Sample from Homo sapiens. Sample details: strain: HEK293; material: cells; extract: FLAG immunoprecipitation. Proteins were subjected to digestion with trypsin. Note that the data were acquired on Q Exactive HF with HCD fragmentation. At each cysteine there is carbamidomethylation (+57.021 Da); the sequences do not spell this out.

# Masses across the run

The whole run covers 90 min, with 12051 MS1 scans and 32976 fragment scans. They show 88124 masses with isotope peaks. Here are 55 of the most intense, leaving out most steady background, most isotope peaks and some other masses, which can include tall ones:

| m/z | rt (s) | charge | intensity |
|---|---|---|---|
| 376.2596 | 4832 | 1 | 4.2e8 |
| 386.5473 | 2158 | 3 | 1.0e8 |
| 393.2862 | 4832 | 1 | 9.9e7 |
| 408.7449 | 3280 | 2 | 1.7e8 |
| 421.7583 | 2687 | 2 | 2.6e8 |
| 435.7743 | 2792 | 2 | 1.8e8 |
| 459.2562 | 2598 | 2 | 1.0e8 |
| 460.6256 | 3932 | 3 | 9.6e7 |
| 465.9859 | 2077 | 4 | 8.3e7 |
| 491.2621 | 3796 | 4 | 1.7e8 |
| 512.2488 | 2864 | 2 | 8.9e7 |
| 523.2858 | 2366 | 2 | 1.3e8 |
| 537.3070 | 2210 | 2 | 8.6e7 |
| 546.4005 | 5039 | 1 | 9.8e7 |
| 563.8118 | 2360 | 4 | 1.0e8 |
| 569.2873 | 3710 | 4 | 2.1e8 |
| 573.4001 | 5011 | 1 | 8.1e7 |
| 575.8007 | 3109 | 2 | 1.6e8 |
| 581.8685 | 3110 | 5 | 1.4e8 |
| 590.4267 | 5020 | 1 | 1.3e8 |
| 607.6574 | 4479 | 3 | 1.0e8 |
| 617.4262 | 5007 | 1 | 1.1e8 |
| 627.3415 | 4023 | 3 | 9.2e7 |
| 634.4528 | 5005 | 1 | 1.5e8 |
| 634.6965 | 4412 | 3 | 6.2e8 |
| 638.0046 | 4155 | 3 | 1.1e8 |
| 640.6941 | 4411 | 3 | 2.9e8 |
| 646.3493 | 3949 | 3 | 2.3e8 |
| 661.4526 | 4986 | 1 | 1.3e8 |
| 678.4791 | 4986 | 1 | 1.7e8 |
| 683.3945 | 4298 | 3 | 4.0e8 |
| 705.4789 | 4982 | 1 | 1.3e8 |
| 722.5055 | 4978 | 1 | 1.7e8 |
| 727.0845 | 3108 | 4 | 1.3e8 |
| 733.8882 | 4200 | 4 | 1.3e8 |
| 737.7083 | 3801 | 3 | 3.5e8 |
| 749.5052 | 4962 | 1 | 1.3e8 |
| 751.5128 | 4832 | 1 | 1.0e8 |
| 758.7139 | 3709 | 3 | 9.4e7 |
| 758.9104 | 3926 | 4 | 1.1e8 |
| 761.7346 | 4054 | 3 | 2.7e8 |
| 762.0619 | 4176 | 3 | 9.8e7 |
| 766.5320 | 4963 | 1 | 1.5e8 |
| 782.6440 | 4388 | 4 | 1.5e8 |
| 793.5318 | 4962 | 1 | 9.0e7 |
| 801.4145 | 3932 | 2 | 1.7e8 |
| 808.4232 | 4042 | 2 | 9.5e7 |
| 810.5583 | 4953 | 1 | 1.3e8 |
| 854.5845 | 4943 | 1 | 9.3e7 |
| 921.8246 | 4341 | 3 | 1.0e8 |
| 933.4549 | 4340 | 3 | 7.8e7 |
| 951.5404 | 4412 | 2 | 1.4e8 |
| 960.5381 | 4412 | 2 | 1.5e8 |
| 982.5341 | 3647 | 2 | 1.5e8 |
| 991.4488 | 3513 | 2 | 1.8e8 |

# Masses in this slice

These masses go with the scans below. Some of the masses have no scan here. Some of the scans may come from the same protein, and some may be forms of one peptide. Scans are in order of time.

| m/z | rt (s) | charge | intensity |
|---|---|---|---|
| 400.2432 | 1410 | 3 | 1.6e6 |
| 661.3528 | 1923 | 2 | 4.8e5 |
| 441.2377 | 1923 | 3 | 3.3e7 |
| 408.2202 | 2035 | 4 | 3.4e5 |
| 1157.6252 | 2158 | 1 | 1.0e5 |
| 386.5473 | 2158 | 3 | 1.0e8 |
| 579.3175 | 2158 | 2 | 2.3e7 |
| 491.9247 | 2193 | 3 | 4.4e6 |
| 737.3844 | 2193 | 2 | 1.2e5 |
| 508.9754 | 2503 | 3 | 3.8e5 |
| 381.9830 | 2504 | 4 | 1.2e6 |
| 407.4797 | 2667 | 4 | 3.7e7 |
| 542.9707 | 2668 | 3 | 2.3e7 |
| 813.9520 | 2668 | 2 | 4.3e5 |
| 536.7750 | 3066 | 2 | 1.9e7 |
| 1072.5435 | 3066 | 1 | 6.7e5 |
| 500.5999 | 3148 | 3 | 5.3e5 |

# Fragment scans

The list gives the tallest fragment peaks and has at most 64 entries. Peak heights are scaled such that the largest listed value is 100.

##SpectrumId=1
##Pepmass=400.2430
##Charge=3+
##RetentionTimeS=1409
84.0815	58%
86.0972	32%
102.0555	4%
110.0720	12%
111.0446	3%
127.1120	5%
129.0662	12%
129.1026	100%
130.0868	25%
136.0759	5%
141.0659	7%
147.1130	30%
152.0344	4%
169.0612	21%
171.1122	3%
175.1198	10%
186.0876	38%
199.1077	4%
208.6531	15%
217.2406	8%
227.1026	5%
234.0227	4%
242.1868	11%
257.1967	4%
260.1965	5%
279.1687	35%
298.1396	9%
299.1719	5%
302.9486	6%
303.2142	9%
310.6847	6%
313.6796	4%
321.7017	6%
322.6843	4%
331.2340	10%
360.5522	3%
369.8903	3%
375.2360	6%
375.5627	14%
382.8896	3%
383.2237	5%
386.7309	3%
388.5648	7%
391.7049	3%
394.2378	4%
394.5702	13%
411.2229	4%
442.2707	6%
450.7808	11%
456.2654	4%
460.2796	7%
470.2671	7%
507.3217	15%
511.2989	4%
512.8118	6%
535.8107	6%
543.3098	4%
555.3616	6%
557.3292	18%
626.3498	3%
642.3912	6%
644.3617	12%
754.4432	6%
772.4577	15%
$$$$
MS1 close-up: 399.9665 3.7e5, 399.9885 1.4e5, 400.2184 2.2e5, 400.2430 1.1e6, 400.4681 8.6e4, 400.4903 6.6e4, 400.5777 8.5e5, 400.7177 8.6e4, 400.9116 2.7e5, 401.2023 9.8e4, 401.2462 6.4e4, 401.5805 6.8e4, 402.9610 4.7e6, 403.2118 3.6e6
Annotation:
* 147.1130 = y1 +K
* 260.1965 = y2 +L
* 331.2340 = y3 +A
* 460.2796 = y4 +E
* 557.3292 = y5 +P
* 279.1687 = y5 2+
* 644.3617 = y6 +S
* 322.6843 = y6 2+
* 772.4577 = y7 +K
* 386.7309 = y7 2+
* 450.7808 = y8 2+ +K
* 507.3217 = y9 2+ +L
* 186.0876 = b2 +GQ
* 299.1719 = b3 +L
* 555.3616 = b5 +KK
* 642.3912 = b6 +S
* 321.7017 = b6 2+
* 470.2671 = b9 2+ +PEA
* 129.1026 = y1-H2O
* 130.0868 = y1-NH3
* 242.1868 = y2-H2O
* 442.2707 = y4-H2O
* 626.3498 = y6-H2O
* 313.6796 = y6-H2O 2+
* 754.4432 = y7-H2O
* 169.0612 = b2-NH3
* 394.2378 = prec-H2O 3+
* 394.5702 = prec-NH3 3+
* 199.1077 = internal-PE-CO
* 227.1026 = internal-PE
* 257.1967 = internal-KK
* 298.1396 = internal-PEA
* 411.2229 = internal-PEAL
* 84.0815 = immonium K-NH3
* 86.0972 = immonium L/I
* 102.0555 = immonium E
Best candidate: GQLKKSPEALK
Certainty: secure, 99%
Alternatives: none close

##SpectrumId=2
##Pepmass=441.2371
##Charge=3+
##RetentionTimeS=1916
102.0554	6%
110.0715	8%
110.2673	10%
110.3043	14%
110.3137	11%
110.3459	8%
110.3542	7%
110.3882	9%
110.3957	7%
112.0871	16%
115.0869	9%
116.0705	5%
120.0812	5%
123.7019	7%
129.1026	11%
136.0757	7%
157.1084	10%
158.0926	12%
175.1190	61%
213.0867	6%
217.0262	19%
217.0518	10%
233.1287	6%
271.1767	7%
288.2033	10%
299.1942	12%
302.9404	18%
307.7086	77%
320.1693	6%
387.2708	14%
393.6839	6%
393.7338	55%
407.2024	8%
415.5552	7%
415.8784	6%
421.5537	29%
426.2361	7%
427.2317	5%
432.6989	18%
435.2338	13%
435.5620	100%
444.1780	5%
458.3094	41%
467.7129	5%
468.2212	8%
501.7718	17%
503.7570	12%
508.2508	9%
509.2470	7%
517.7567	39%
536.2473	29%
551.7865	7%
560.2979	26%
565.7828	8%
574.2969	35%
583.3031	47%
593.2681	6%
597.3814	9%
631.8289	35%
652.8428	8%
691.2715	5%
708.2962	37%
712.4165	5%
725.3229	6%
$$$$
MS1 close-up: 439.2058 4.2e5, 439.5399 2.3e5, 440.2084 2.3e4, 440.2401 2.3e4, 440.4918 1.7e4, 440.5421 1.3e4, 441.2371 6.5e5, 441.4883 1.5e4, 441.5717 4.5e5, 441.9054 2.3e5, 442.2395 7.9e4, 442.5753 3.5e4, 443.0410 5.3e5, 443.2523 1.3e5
Annotation:
* 175.1190 = y1 +R
* 288.2033 = y2 +L
* 387.2708 = y3 +V
* 458.3094 = y4 +A
* 307.7086 = y5 2+ +R
* 393.7338 = y7 2+ +GD
* 501.7718 = y9 2+ +SE
* 583.3031 = y10 2+ +Y
* 320.1693 = b2 +RY
* 407.2024 = b3 +S
* 536.2473 = b4 +E
* 593.2681 = b5 +G
* 708.2962 = b6 +D
* 432.6989 = b7 2+ +R
* 468.2212 = b8 2+ +A
* 517.7567 = b9 2+ +V
* 574.2969 = b10 2+ +L
* 157.1084 = y1-H2O
* 158.0926 = y1-NH3
* 271.1767 = y2-NH3
* 597.3814 = y5-NH3
* 299.1942 = y5-NH3 2+
* 712.4165 = y6-NH3
* 691.2715 = b6-NH3
* 509.2470 = b9-NH3 2+
* 565.7828 = b10-NH3 2+
* 508.2508 = a4
* 435.2338 = prec-H2O 3+
* 435.5620 = prec-NH3 3+
* 102.0554 = immonium E
* 112.0871 = immonium R-NH3
* 136.0757 = immonium Y
Best candidate: RYSEGDRAVLR
Certainty: secure, 99%
Alternatives: none close

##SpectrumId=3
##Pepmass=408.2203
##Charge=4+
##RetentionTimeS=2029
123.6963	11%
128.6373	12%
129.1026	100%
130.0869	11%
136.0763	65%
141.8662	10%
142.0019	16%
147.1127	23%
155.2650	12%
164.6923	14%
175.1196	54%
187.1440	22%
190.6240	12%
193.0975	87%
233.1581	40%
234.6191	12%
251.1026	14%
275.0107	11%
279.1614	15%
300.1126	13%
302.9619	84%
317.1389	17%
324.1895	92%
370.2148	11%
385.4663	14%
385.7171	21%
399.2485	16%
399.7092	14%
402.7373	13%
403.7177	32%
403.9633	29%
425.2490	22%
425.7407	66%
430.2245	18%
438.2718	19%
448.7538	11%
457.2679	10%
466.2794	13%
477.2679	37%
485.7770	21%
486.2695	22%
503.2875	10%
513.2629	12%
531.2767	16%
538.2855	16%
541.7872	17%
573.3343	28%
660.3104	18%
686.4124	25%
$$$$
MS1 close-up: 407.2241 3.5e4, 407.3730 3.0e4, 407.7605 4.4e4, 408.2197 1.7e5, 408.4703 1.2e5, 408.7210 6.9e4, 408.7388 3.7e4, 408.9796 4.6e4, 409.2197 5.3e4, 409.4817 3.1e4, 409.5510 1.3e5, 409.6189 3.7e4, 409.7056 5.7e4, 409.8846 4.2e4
Annotation:
* 175.1196 = y1 +R
* 233.1581 = y5 3+
* 457.2679 = y7 2+ +SE
* 485.7770 = y8 2+ +G
* 324.1895 = y8 3+
* 317.1389 = b2 +CR
* 430.2245 = b3 +L
* 531.2767 = b4 +T
* 660.3104 = b5 +E
* 448.7538 = y7-NH3 2+
* 477.2679 = y8-NH3 2+
* 541.7872 = y9-NH3 2+
* 300.1126 = b2-NH3
* 513.2629 = b4-H2O
* 403.7177 = prec-H2O 4+
* 403.9633 = prec-NH3 4+
* 486.2695 = internal-SERL
Best candidate: CRLTEGSERLPRR
Certainty: secure, 99%
Alternatives: none close

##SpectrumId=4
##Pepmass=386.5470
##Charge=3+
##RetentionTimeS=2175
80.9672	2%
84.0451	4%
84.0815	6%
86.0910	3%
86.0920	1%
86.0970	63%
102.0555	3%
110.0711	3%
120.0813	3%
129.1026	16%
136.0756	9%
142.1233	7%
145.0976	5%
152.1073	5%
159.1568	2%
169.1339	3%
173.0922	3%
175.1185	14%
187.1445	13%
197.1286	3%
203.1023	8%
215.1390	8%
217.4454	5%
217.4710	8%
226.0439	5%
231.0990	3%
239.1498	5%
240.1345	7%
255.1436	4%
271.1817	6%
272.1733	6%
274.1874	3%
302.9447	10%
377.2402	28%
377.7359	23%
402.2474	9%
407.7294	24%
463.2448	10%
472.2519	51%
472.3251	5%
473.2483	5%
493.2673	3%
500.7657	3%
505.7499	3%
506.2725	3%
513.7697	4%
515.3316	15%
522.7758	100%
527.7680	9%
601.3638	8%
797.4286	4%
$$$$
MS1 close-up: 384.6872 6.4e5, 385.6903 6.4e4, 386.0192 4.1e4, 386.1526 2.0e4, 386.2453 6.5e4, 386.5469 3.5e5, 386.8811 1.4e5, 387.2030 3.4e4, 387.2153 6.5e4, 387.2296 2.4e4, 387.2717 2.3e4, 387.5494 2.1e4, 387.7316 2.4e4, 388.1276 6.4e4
Annotation:
* 175.1185 = y1 +R
* 272.1733 = y2 +P
* 271.1817 = y4 2+ +RL
* 407.7294 = y7 2+ +GSE
* 472.2519 = y8 2+ +E
* 522.7758 = y9 2+ +T
* 215.1390 = b2 +LT
* 255.1436 = y2-NH3
* 797.4286 = y7-NH3
* 463.2448 = y8-H2O 2+
* 513.7697 = y9-H2O 2+
* 197.1286 = b2-H2O
* 187.1445 = a2
* 203.1023 = internal-TE-CO
* 231.0990 = internal-TE
* 84.0451 = immonium E-H2O
* 86.0970 = immonium L/I
* 102.0555 = immonium E
Best candidate: LTEGSERLPR
Certainty: secure, 99%
Alternatives: none close

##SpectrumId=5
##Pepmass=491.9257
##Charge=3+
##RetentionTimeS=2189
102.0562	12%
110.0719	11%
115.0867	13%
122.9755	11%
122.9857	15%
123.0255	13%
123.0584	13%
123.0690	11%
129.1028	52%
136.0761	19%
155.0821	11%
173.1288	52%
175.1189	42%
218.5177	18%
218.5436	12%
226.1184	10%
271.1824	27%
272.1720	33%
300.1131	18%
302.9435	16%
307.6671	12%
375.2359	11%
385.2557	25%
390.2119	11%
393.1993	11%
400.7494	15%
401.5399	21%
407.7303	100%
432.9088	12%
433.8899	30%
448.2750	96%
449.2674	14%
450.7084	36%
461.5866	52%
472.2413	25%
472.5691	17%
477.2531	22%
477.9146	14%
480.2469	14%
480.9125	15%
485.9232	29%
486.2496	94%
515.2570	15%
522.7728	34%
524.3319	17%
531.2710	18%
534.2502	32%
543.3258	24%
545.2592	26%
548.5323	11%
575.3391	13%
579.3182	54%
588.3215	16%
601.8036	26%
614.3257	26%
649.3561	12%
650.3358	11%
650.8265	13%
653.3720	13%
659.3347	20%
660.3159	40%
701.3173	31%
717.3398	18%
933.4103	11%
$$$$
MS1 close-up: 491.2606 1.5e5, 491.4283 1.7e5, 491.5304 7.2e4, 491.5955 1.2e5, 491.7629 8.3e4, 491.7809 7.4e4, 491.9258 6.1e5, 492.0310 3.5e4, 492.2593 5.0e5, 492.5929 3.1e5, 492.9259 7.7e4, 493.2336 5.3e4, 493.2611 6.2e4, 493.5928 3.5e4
Against scan 3, this peptide measures about 156.10 Da lighter. Shared peaks include that scan's b4, b5 and y1. Shifted by that mass, divided by the ion's charge: scan 3's y8 2+ to 407.7303 (y7 2+ here).
Annotation:
* 175.1189 = y1 +R
* 272.1720 = y2 +P
* 385.2557 = y3 +L
* 271.1824 = y4 2+ +R
* 407.7303 = y7 2+ +GSE
* 522.7728 = y9 2+ +TE
* 579.3182 = y10 2+ +L
* 531.2710 = b4
* 660.3159 = b5 +E
* 717.3398 = b6 +G
* 933.4103 = b8 +SE
* 545.2592 = b9 2+ +R
* 601.8036 = b10 2+ +L
* 524.3319 = y4-NH3
* 653.3720 = y5-NH3
* 300.1131 = b2-NH3
* 485.9232 = prec-H2O 3+
* 486.2496 = prec-NH3 3+
* 102.0562 = immonium E
Best candidate: CRLTEGSERLPR
Certainty: secure, 99%
Alternatives: none close

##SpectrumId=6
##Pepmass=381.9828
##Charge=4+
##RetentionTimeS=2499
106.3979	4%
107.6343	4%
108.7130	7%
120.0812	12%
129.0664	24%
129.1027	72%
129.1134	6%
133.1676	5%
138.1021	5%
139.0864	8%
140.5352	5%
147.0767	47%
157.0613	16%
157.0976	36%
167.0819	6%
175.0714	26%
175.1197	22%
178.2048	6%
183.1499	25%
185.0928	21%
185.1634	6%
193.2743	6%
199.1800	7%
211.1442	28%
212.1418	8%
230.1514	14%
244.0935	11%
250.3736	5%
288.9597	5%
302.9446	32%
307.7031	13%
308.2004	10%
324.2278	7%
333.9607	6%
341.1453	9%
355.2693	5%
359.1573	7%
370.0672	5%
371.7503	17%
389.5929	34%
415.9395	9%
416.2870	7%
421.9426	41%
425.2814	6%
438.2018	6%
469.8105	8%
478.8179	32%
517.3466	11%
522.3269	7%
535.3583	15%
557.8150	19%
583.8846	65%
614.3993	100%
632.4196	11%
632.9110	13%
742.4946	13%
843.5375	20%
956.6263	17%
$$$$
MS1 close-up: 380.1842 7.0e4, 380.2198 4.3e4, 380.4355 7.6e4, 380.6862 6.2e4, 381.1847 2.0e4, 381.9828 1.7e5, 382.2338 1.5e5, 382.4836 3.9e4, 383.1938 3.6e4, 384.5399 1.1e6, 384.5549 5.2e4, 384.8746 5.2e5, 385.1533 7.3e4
Annotation:
* 175.1197 = y1 +R
* 517.3466 = y4 +TLK
* 614.3993 = y5 +P
* 307.7031 = y5 2+
* 742.4946 = y6 +K
* 371.7503 = y6 2+
* 843.5375 = y7 +T
* 956.6263 = y8 +L
* 478.8179 = y8 2+
* 535.3583 = y9 2+ +I
* 583.8846 = y10 2+ +P
* 389.5929 = y10 3+
* 421.9426 = y11 3+ +P
* 175.0714 = b2 +SS
* 359.1573 = b4 +SP
* 469.8105 = y8-H2O 2+
* 157.0613 = b2-H2O
* 244.0935 = b3-H2O
* 341.1453 = b4-H2O
* 438.2018 = b5-H2O
* 147.0767 = a2
* 157.0976 = internal-SP-CO
* 167.0819 = internal-SP-H2O
* 183.1499 = internal-PI-CO
* 185.0928 = internal-SP
* 211.1442 = internal-PI
* 212.1418 = internal-TK-H2O
* 230.1514 = internal-TK
* 324.2278 = internal-PIL
* 522.3269 = internal-PPILT
* 129.1134 = immonium R
Best candidate: SSSPPILTKPTLKR
Certainty: secure, 99%
Alternatives: none close

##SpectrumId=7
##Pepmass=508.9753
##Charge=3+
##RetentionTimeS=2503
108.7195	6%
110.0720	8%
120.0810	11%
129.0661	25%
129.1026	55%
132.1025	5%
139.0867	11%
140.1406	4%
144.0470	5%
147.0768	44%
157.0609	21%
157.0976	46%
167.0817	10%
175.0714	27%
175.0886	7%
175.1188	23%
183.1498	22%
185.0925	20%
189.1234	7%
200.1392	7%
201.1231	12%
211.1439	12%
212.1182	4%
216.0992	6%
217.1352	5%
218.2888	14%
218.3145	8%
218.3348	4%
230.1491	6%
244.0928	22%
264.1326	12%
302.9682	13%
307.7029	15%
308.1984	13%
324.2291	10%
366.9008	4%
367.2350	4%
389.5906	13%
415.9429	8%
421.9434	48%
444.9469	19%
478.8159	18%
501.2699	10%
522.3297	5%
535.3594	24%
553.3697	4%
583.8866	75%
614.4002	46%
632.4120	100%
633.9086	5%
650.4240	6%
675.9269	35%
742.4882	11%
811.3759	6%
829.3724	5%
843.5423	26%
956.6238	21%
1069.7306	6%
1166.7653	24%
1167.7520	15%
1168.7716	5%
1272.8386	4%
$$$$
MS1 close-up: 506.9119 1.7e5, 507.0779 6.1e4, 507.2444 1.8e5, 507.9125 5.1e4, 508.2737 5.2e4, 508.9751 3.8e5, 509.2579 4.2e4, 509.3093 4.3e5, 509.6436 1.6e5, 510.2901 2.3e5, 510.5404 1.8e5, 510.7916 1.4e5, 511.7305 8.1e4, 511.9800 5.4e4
The same neutral mass as scan 6, at another charge and at about the same time. The peaks in common include scan 6's y5 2+, y6, y7, y8, y8 2+, y9 2+, y10 2+ and y11 3+.
Annotation:
* 175.1188 = y1 +R
* 614.4002 = y5
* 307.7029 = y5 2+
* 742.4882 = y6 +K
* 843.5423 = y7 +T
* 956.6238 = y8 +L
* 478.8159 = y8 2+
* 535.3594 = y9 2+ +I
* 1166.7653 = y10 +P
* 583.8866 = y10 2+
* 632.4120 = y11 2+ +P
* 421.9434 = y11 3+
* 675.9269 = y12 2+ +S
* 175.0714 = b2 +SS
* 200.1392 = y3-NH3 2+
* 157.0609 = b2-H2O
* 244.0928 = b3-H2O
* 147.0768 = a2
* 157.0976 = internal-SP-CO
* 167.0817 = internal-SP-H2O
* 183.1498 = internal-PI-CO
* 185.0925 = internal-SP
* 211.1439 = internal-PI
* 230.1491 = internal-TK
* 308.1984 = internal-PPI
* 324.2291 = internal-PIL
* 522.3297 = internal-PPILT
* 553.3697 = internal-PILTK
* 650.4240 = internal-PPILTK
Best candidate: SSSPPILTKPTLKR
Certainty: secure, 99%
Alternatives: none close

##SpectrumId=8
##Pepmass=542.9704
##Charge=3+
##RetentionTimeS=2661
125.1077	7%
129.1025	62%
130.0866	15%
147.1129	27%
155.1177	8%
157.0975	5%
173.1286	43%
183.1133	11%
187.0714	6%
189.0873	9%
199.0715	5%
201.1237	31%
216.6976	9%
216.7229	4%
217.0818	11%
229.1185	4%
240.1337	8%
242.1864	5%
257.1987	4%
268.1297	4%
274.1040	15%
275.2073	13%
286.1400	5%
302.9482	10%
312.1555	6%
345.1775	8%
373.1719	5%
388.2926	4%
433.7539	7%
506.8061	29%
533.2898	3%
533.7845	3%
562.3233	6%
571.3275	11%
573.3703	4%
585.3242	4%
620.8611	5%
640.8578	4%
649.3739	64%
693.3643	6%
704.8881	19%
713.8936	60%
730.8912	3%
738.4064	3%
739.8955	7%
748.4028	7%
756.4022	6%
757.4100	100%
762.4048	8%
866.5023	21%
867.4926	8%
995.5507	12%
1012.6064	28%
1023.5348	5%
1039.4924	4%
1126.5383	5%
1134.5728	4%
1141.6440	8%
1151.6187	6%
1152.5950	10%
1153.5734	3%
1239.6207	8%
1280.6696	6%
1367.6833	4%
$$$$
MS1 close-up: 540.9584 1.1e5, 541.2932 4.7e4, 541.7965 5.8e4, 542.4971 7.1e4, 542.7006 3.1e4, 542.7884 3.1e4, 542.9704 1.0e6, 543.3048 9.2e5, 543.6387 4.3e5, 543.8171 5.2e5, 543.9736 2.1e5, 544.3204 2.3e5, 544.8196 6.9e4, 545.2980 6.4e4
Annotation:
* 147.1129 = y1 +K
* 275.2073 = y2 +K
* 388.2926 = y3 +L
* 573.3703 = y5 +GQ
* 1012.6064 = y8 +PWR
* 506.8061 = y8 2+
* 1141.6440 = y9 +E
* 571.3275 = y9 2+
* 620.8611 = y10 2+ +V
* 649.3739 = y11 2+ +G
* 713.8936 = y12 2+ +E
* 757.4100 = y13 2+ +S
* 201.1237 = b2 +LS
* 1239.6207 = b11
* 129.1025 = y1-H2O
* 130.0866 = y1-NH3
* 257.1987 = y2-H2O
* 562.3233 = y9-H2O 2+
* 640.8578 = y11-NH3 2+
* 704.8881 = y12-H2O 2+
* 748.4028 = y13-H2O 2+
* 183.1133 = b2-H2O
* 312.1555 = b3-H2O
* 173.1286 = a2
* 157.0975 = internal-GV
* 187.0714 = internal-EG
* 189.0873 = internal-SE-CO
* 199.0715 = internal-SE-H2O
* 217.0818 = internal-SE
* 229.1185 = internal-VE
* 242.1864 = internal-LK
* 268.1297 = internal-EGV-H2O
* 274.1040 = internal-SEG
* 286.1400 = internal-EGV
* 373.1719 = internal-SEGV
* 738.4064 = internal-PWRGQL
Best candidate: LSEGVEPWRGQLKK
Certainty: secure, 99%
Alternatives: none close

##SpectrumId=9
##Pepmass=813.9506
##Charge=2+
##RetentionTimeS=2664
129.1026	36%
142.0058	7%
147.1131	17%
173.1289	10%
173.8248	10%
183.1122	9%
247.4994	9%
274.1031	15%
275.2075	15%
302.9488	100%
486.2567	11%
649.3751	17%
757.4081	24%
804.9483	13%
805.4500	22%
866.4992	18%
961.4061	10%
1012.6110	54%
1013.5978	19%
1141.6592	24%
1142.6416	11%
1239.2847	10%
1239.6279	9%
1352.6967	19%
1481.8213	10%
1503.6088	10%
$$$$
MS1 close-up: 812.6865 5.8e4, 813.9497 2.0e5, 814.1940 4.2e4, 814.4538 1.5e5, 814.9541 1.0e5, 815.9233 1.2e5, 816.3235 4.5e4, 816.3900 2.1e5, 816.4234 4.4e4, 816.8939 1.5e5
The same neutral mass as scan 8, at another charge and at about the same time. The peaks in common include that scan's b11, y1, y2, y8, y9, y11 2+ and y13 2+.
Annotation:
* 147.1131 = y1 +K
* 275.2075 = y2 +K
* 1012.6110 = y8
* 1141.6592 = y9 +E
* 649.3751 = y11 2+ +GV
* 757.4081 = y13 2+ +SE
* 486.2567 = b5
* 1239.6279 = b11
* 1352.6967 = b12 +L
* 129.1026 = y1-H2O
* 183.1122 = b2-H2O
* 173.1289 = a2
* 804.9483 = prec-H2O 2+
* 805.4500 = prec-NH3 2+
* 274.1031 = internal-SEG
Best candidate: LSEGVEPWRGQLKK
Certainty: secure, 99%
Alternatives: none close

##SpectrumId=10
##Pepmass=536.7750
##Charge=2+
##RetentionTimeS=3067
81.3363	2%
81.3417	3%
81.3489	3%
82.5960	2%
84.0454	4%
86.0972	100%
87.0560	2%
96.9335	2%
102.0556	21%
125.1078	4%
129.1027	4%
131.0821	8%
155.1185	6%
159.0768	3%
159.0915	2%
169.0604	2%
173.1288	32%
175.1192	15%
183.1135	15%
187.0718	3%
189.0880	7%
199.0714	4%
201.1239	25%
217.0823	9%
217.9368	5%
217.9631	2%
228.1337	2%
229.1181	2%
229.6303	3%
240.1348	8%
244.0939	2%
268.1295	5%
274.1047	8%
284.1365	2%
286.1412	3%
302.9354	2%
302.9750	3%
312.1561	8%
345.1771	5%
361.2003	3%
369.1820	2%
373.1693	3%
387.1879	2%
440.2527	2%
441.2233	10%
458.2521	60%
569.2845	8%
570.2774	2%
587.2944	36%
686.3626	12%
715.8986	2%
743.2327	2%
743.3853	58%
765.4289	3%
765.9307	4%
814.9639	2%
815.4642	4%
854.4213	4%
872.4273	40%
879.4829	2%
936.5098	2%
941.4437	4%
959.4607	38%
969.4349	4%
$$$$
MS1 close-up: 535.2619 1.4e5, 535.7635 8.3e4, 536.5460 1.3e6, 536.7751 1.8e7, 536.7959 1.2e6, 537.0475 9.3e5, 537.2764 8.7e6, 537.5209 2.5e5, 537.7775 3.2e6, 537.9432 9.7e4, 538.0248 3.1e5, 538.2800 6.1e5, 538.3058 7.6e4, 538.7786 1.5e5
Relative to scan 8, this peptide measures about 554.35 Da lighter. The peaks in common include scan 8's b2. Shifted by that mass: that scan's y8 to 458.2521 (y3 here), y9 to 587.2944 (y4 here).
Annotation:
* 175.1192 = y1 +R
* 361.2003 = y2 +W
* 458.2521 = y3 +P
* 587.2944 = y4 +E
* 686.3626 = y5 +V
* 743.3853 = y6 +G
* 872.4273 = y7 +E
* 959.4607 = y8 +S
* 201.1239 = b2 +LS
* 387.1879 = b4 +EG
* 441.2233 = y3-NH3
* 569.2845 = y4-H2O
* 854.4213 = y7-H2O
* 941.4437 = y8-H2O
* 183.1135 = b2-H2O
* 312.1561 = b3-H2O
* 369.1820 = b4-H2O
* 173.1288 = a2
* 159.0768 = internal-EG-CO
* 169.0604 = internal-EG-H2O
* 187.0718 = internal-EG
* 189.0880 = internal-SE-CO
* 199.0714 = internal-SE-H2O
* 217.0823 = internal-SE
* 229.1181 = internal-VE
* 268.1295 = internal-EGV-H2O
* 274.1047 = internal-SEG
* 286.1412 = internal-EGV
* 84.0454 = immonium E-H2O
* 86.0972 = immonium L/I
* 102.0556 = immonium E
* 159.0915 = immonium W
Best candidate: LSEGVEPWR
Certainty: secure, 99%
Alternatives: none close

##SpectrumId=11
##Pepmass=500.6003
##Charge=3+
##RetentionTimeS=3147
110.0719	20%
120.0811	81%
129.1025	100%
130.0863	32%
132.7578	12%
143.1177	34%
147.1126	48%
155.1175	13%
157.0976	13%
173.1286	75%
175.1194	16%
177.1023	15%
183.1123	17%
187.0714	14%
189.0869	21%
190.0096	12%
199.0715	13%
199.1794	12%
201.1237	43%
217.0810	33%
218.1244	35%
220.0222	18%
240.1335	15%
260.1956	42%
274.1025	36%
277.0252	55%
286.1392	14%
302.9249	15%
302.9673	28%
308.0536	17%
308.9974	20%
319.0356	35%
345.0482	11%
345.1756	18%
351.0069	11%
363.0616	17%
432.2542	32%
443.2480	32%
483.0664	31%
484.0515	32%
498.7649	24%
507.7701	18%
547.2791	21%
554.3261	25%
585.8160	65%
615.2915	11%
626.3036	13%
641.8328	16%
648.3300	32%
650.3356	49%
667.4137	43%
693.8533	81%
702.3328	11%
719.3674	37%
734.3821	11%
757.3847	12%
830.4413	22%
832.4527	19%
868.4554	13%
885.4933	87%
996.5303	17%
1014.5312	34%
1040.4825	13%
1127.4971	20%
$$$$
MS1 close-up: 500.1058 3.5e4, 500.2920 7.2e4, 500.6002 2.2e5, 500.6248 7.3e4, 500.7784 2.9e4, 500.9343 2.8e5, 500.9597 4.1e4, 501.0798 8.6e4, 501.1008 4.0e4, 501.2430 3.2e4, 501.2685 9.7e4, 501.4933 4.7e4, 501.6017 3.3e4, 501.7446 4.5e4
Relative to scan 9, the neutral mass is about 127.11 Da lighter. The peaks in common include scan 9's y1. Shifted by that mass, divided by the ion's charge: that scan's y8 to 885.4933 (y7 here), y9 to 1014.5312 (y8 here), y11 2+ to 585.8160 (y10 2+ here), y13 2+ to 693.8533 (y12 2+ here).
Annotation:
* 147.1126 = y1 +K
* 260.1956 = y2 +L
* 885.4933 = y7
* 443.2480 = y7 2+
* 1014.5312 = y8 +E
* 507.7701 = y8 2+
* 585.8160 = y10 2+ +GV
* 650.3356 = y11 2+ +E
* 693.8533 = y12 2+ +S
* 201.1237 = b2 +LS
* 615.2915 = b6
* 129.1025 = y1-H2O
* 130.0863 = y1-NH3
* 868.4554 = y7-NH3
* 996.5303 = y8-H2O
* 498.7649 = y8-H2O 2+
* 641.8328 = y11-NH3 2+
* 183.1123 = b2-H2O
* 547.2791 = b10-H2O 2+
* 173.1286 = a2
* 274.1025 = internal-SEG
* 286.1392 = internal-EGV
* 626.3036 = internal-PWRGQ[Deamidated]
Best candidate: LSEGVEPWRGQ[Deamidated]LK
Certainty: probable, 95%
Alternatives: none close

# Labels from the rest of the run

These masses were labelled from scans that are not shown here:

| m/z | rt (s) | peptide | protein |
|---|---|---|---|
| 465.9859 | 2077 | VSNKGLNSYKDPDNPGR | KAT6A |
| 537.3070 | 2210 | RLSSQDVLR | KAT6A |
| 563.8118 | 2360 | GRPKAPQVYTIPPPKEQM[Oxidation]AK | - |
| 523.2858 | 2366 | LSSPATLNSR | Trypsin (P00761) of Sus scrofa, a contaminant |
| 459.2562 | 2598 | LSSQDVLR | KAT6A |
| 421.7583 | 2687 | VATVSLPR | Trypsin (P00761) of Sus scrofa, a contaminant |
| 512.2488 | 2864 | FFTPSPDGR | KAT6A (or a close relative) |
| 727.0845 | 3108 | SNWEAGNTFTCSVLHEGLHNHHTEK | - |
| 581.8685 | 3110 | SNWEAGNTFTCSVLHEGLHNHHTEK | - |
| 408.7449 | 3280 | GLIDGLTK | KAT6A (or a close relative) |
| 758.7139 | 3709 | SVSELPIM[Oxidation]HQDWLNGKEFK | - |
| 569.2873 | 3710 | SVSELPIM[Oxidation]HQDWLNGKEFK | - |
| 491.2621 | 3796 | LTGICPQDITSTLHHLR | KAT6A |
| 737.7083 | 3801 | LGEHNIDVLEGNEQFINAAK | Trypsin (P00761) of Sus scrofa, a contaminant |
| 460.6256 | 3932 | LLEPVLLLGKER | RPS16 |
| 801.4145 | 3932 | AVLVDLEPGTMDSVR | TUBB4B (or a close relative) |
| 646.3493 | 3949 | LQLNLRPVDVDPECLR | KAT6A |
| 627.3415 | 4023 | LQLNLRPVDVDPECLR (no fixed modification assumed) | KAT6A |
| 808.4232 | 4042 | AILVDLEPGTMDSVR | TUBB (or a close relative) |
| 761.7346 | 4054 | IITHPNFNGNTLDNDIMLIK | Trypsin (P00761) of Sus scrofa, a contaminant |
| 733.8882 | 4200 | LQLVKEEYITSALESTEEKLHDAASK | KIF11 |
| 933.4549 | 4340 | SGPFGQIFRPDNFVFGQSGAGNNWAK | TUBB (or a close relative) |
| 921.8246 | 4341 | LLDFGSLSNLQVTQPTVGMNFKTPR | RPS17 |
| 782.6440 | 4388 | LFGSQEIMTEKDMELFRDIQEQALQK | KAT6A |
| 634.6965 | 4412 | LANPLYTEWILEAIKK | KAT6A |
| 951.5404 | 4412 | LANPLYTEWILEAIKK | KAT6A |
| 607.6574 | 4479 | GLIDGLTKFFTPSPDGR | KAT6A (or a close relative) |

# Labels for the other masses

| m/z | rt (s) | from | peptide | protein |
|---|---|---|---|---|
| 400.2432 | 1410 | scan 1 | GQLKKSPEALK | KAT6A |
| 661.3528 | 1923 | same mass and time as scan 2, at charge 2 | RYSEGDRAVLR | KAT6A |
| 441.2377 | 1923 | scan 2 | RYSEGDRAVLR | KAT6A |
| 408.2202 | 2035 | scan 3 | CRLTEGSERLPRR | KAT6A |
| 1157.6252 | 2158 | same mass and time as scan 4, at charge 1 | LTEGSERLPR | KAT6A |
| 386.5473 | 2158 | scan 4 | LTEGSERLPR | KAT6A |
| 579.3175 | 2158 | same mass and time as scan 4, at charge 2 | LTEGSERLPR | KAT6A |
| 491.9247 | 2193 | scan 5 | CRLTEGSERLPR | KAT6A |
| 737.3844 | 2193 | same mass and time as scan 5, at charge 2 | CRLTEGSERLPR | KAT6A |
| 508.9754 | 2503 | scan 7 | SSSPPILTKPTLKR | KAT6A |
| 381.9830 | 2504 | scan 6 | SSSPPILTKPTLKR | KAT6A |
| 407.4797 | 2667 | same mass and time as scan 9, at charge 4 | LSEGVEPWRGQLKK | KAT6A |
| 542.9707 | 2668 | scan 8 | LSEGVEPWRGQLKK | KAT6A |
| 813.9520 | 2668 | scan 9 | LSEGVEPWRGQLKK | KAT6A |
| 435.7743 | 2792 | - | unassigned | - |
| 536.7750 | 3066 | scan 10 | LSEGVEPWR | KAT6A |
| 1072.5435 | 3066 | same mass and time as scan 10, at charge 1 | LSEGVEPWR | KAT6A |
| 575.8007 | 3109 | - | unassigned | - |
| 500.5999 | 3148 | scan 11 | LSEGVEPWRGQ[Deamidated]LK | KAT6A |
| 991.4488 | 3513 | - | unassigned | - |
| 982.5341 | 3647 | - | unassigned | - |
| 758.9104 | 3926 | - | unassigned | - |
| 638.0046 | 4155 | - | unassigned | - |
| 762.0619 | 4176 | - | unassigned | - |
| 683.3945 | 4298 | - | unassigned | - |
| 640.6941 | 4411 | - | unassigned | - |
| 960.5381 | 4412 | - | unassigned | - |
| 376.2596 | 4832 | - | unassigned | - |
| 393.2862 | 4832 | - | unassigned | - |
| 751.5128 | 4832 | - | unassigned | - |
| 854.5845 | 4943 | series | probably an ethoxylated polymer, one of a series with steps of C2H4O | - |
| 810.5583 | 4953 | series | probably an ethoxylated polymer, one of a series with steps of C2H4O | - |
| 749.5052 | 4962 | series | probably an ethoxylated polymer, one of a series with steps of C2H4O | - |
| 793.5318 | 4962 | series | probably an ethoxylated polymer, one of a series with steps of C2H4O | - |
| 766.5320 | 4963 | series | probably an ethoxylated polymer, one of a series with steps of C2H4O | - |
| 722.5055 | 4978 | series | probably an ethoxylated polymer, one of a series with steps of C2H4O | - |
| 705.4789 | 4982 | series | probably an ethoxylated polymer, one of a series with steps of C2H4O | - |
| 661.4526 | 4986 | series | probably an ethoxylated polymer, one of a series with steps of C2H4O | - |
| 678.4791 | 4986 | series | probably an ethoxylated polymer, one of a series with steps of C2H4O | - |
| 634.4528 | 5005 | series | probably an ethoxylated polymer, one of a series with steps of C2H4O | - |
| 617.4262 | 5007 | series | probably an ethoxylated polymer, one of a series with steps of C2H4O | - |
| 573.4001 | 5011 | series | probably an ethoxylated polymer, one of a series with steps of C2H4O | - |
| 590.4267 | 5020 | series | probably an ethoxylated polymer, one of a series with steps of C2H4O | - |
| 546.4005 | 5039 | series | probably an ethoxylated polymer, one of a series with steps of C2H4O | - |

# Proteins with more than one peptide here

- Scans 1, 2, 3, 4, 5, 6, 7, 8, 9, 10 and 11: 9 peptides of Histone acetyltransferase KAT6A (KAT6A, Q92794). These scans cover residues 940-982 and 999-1012 of its 2004 residues.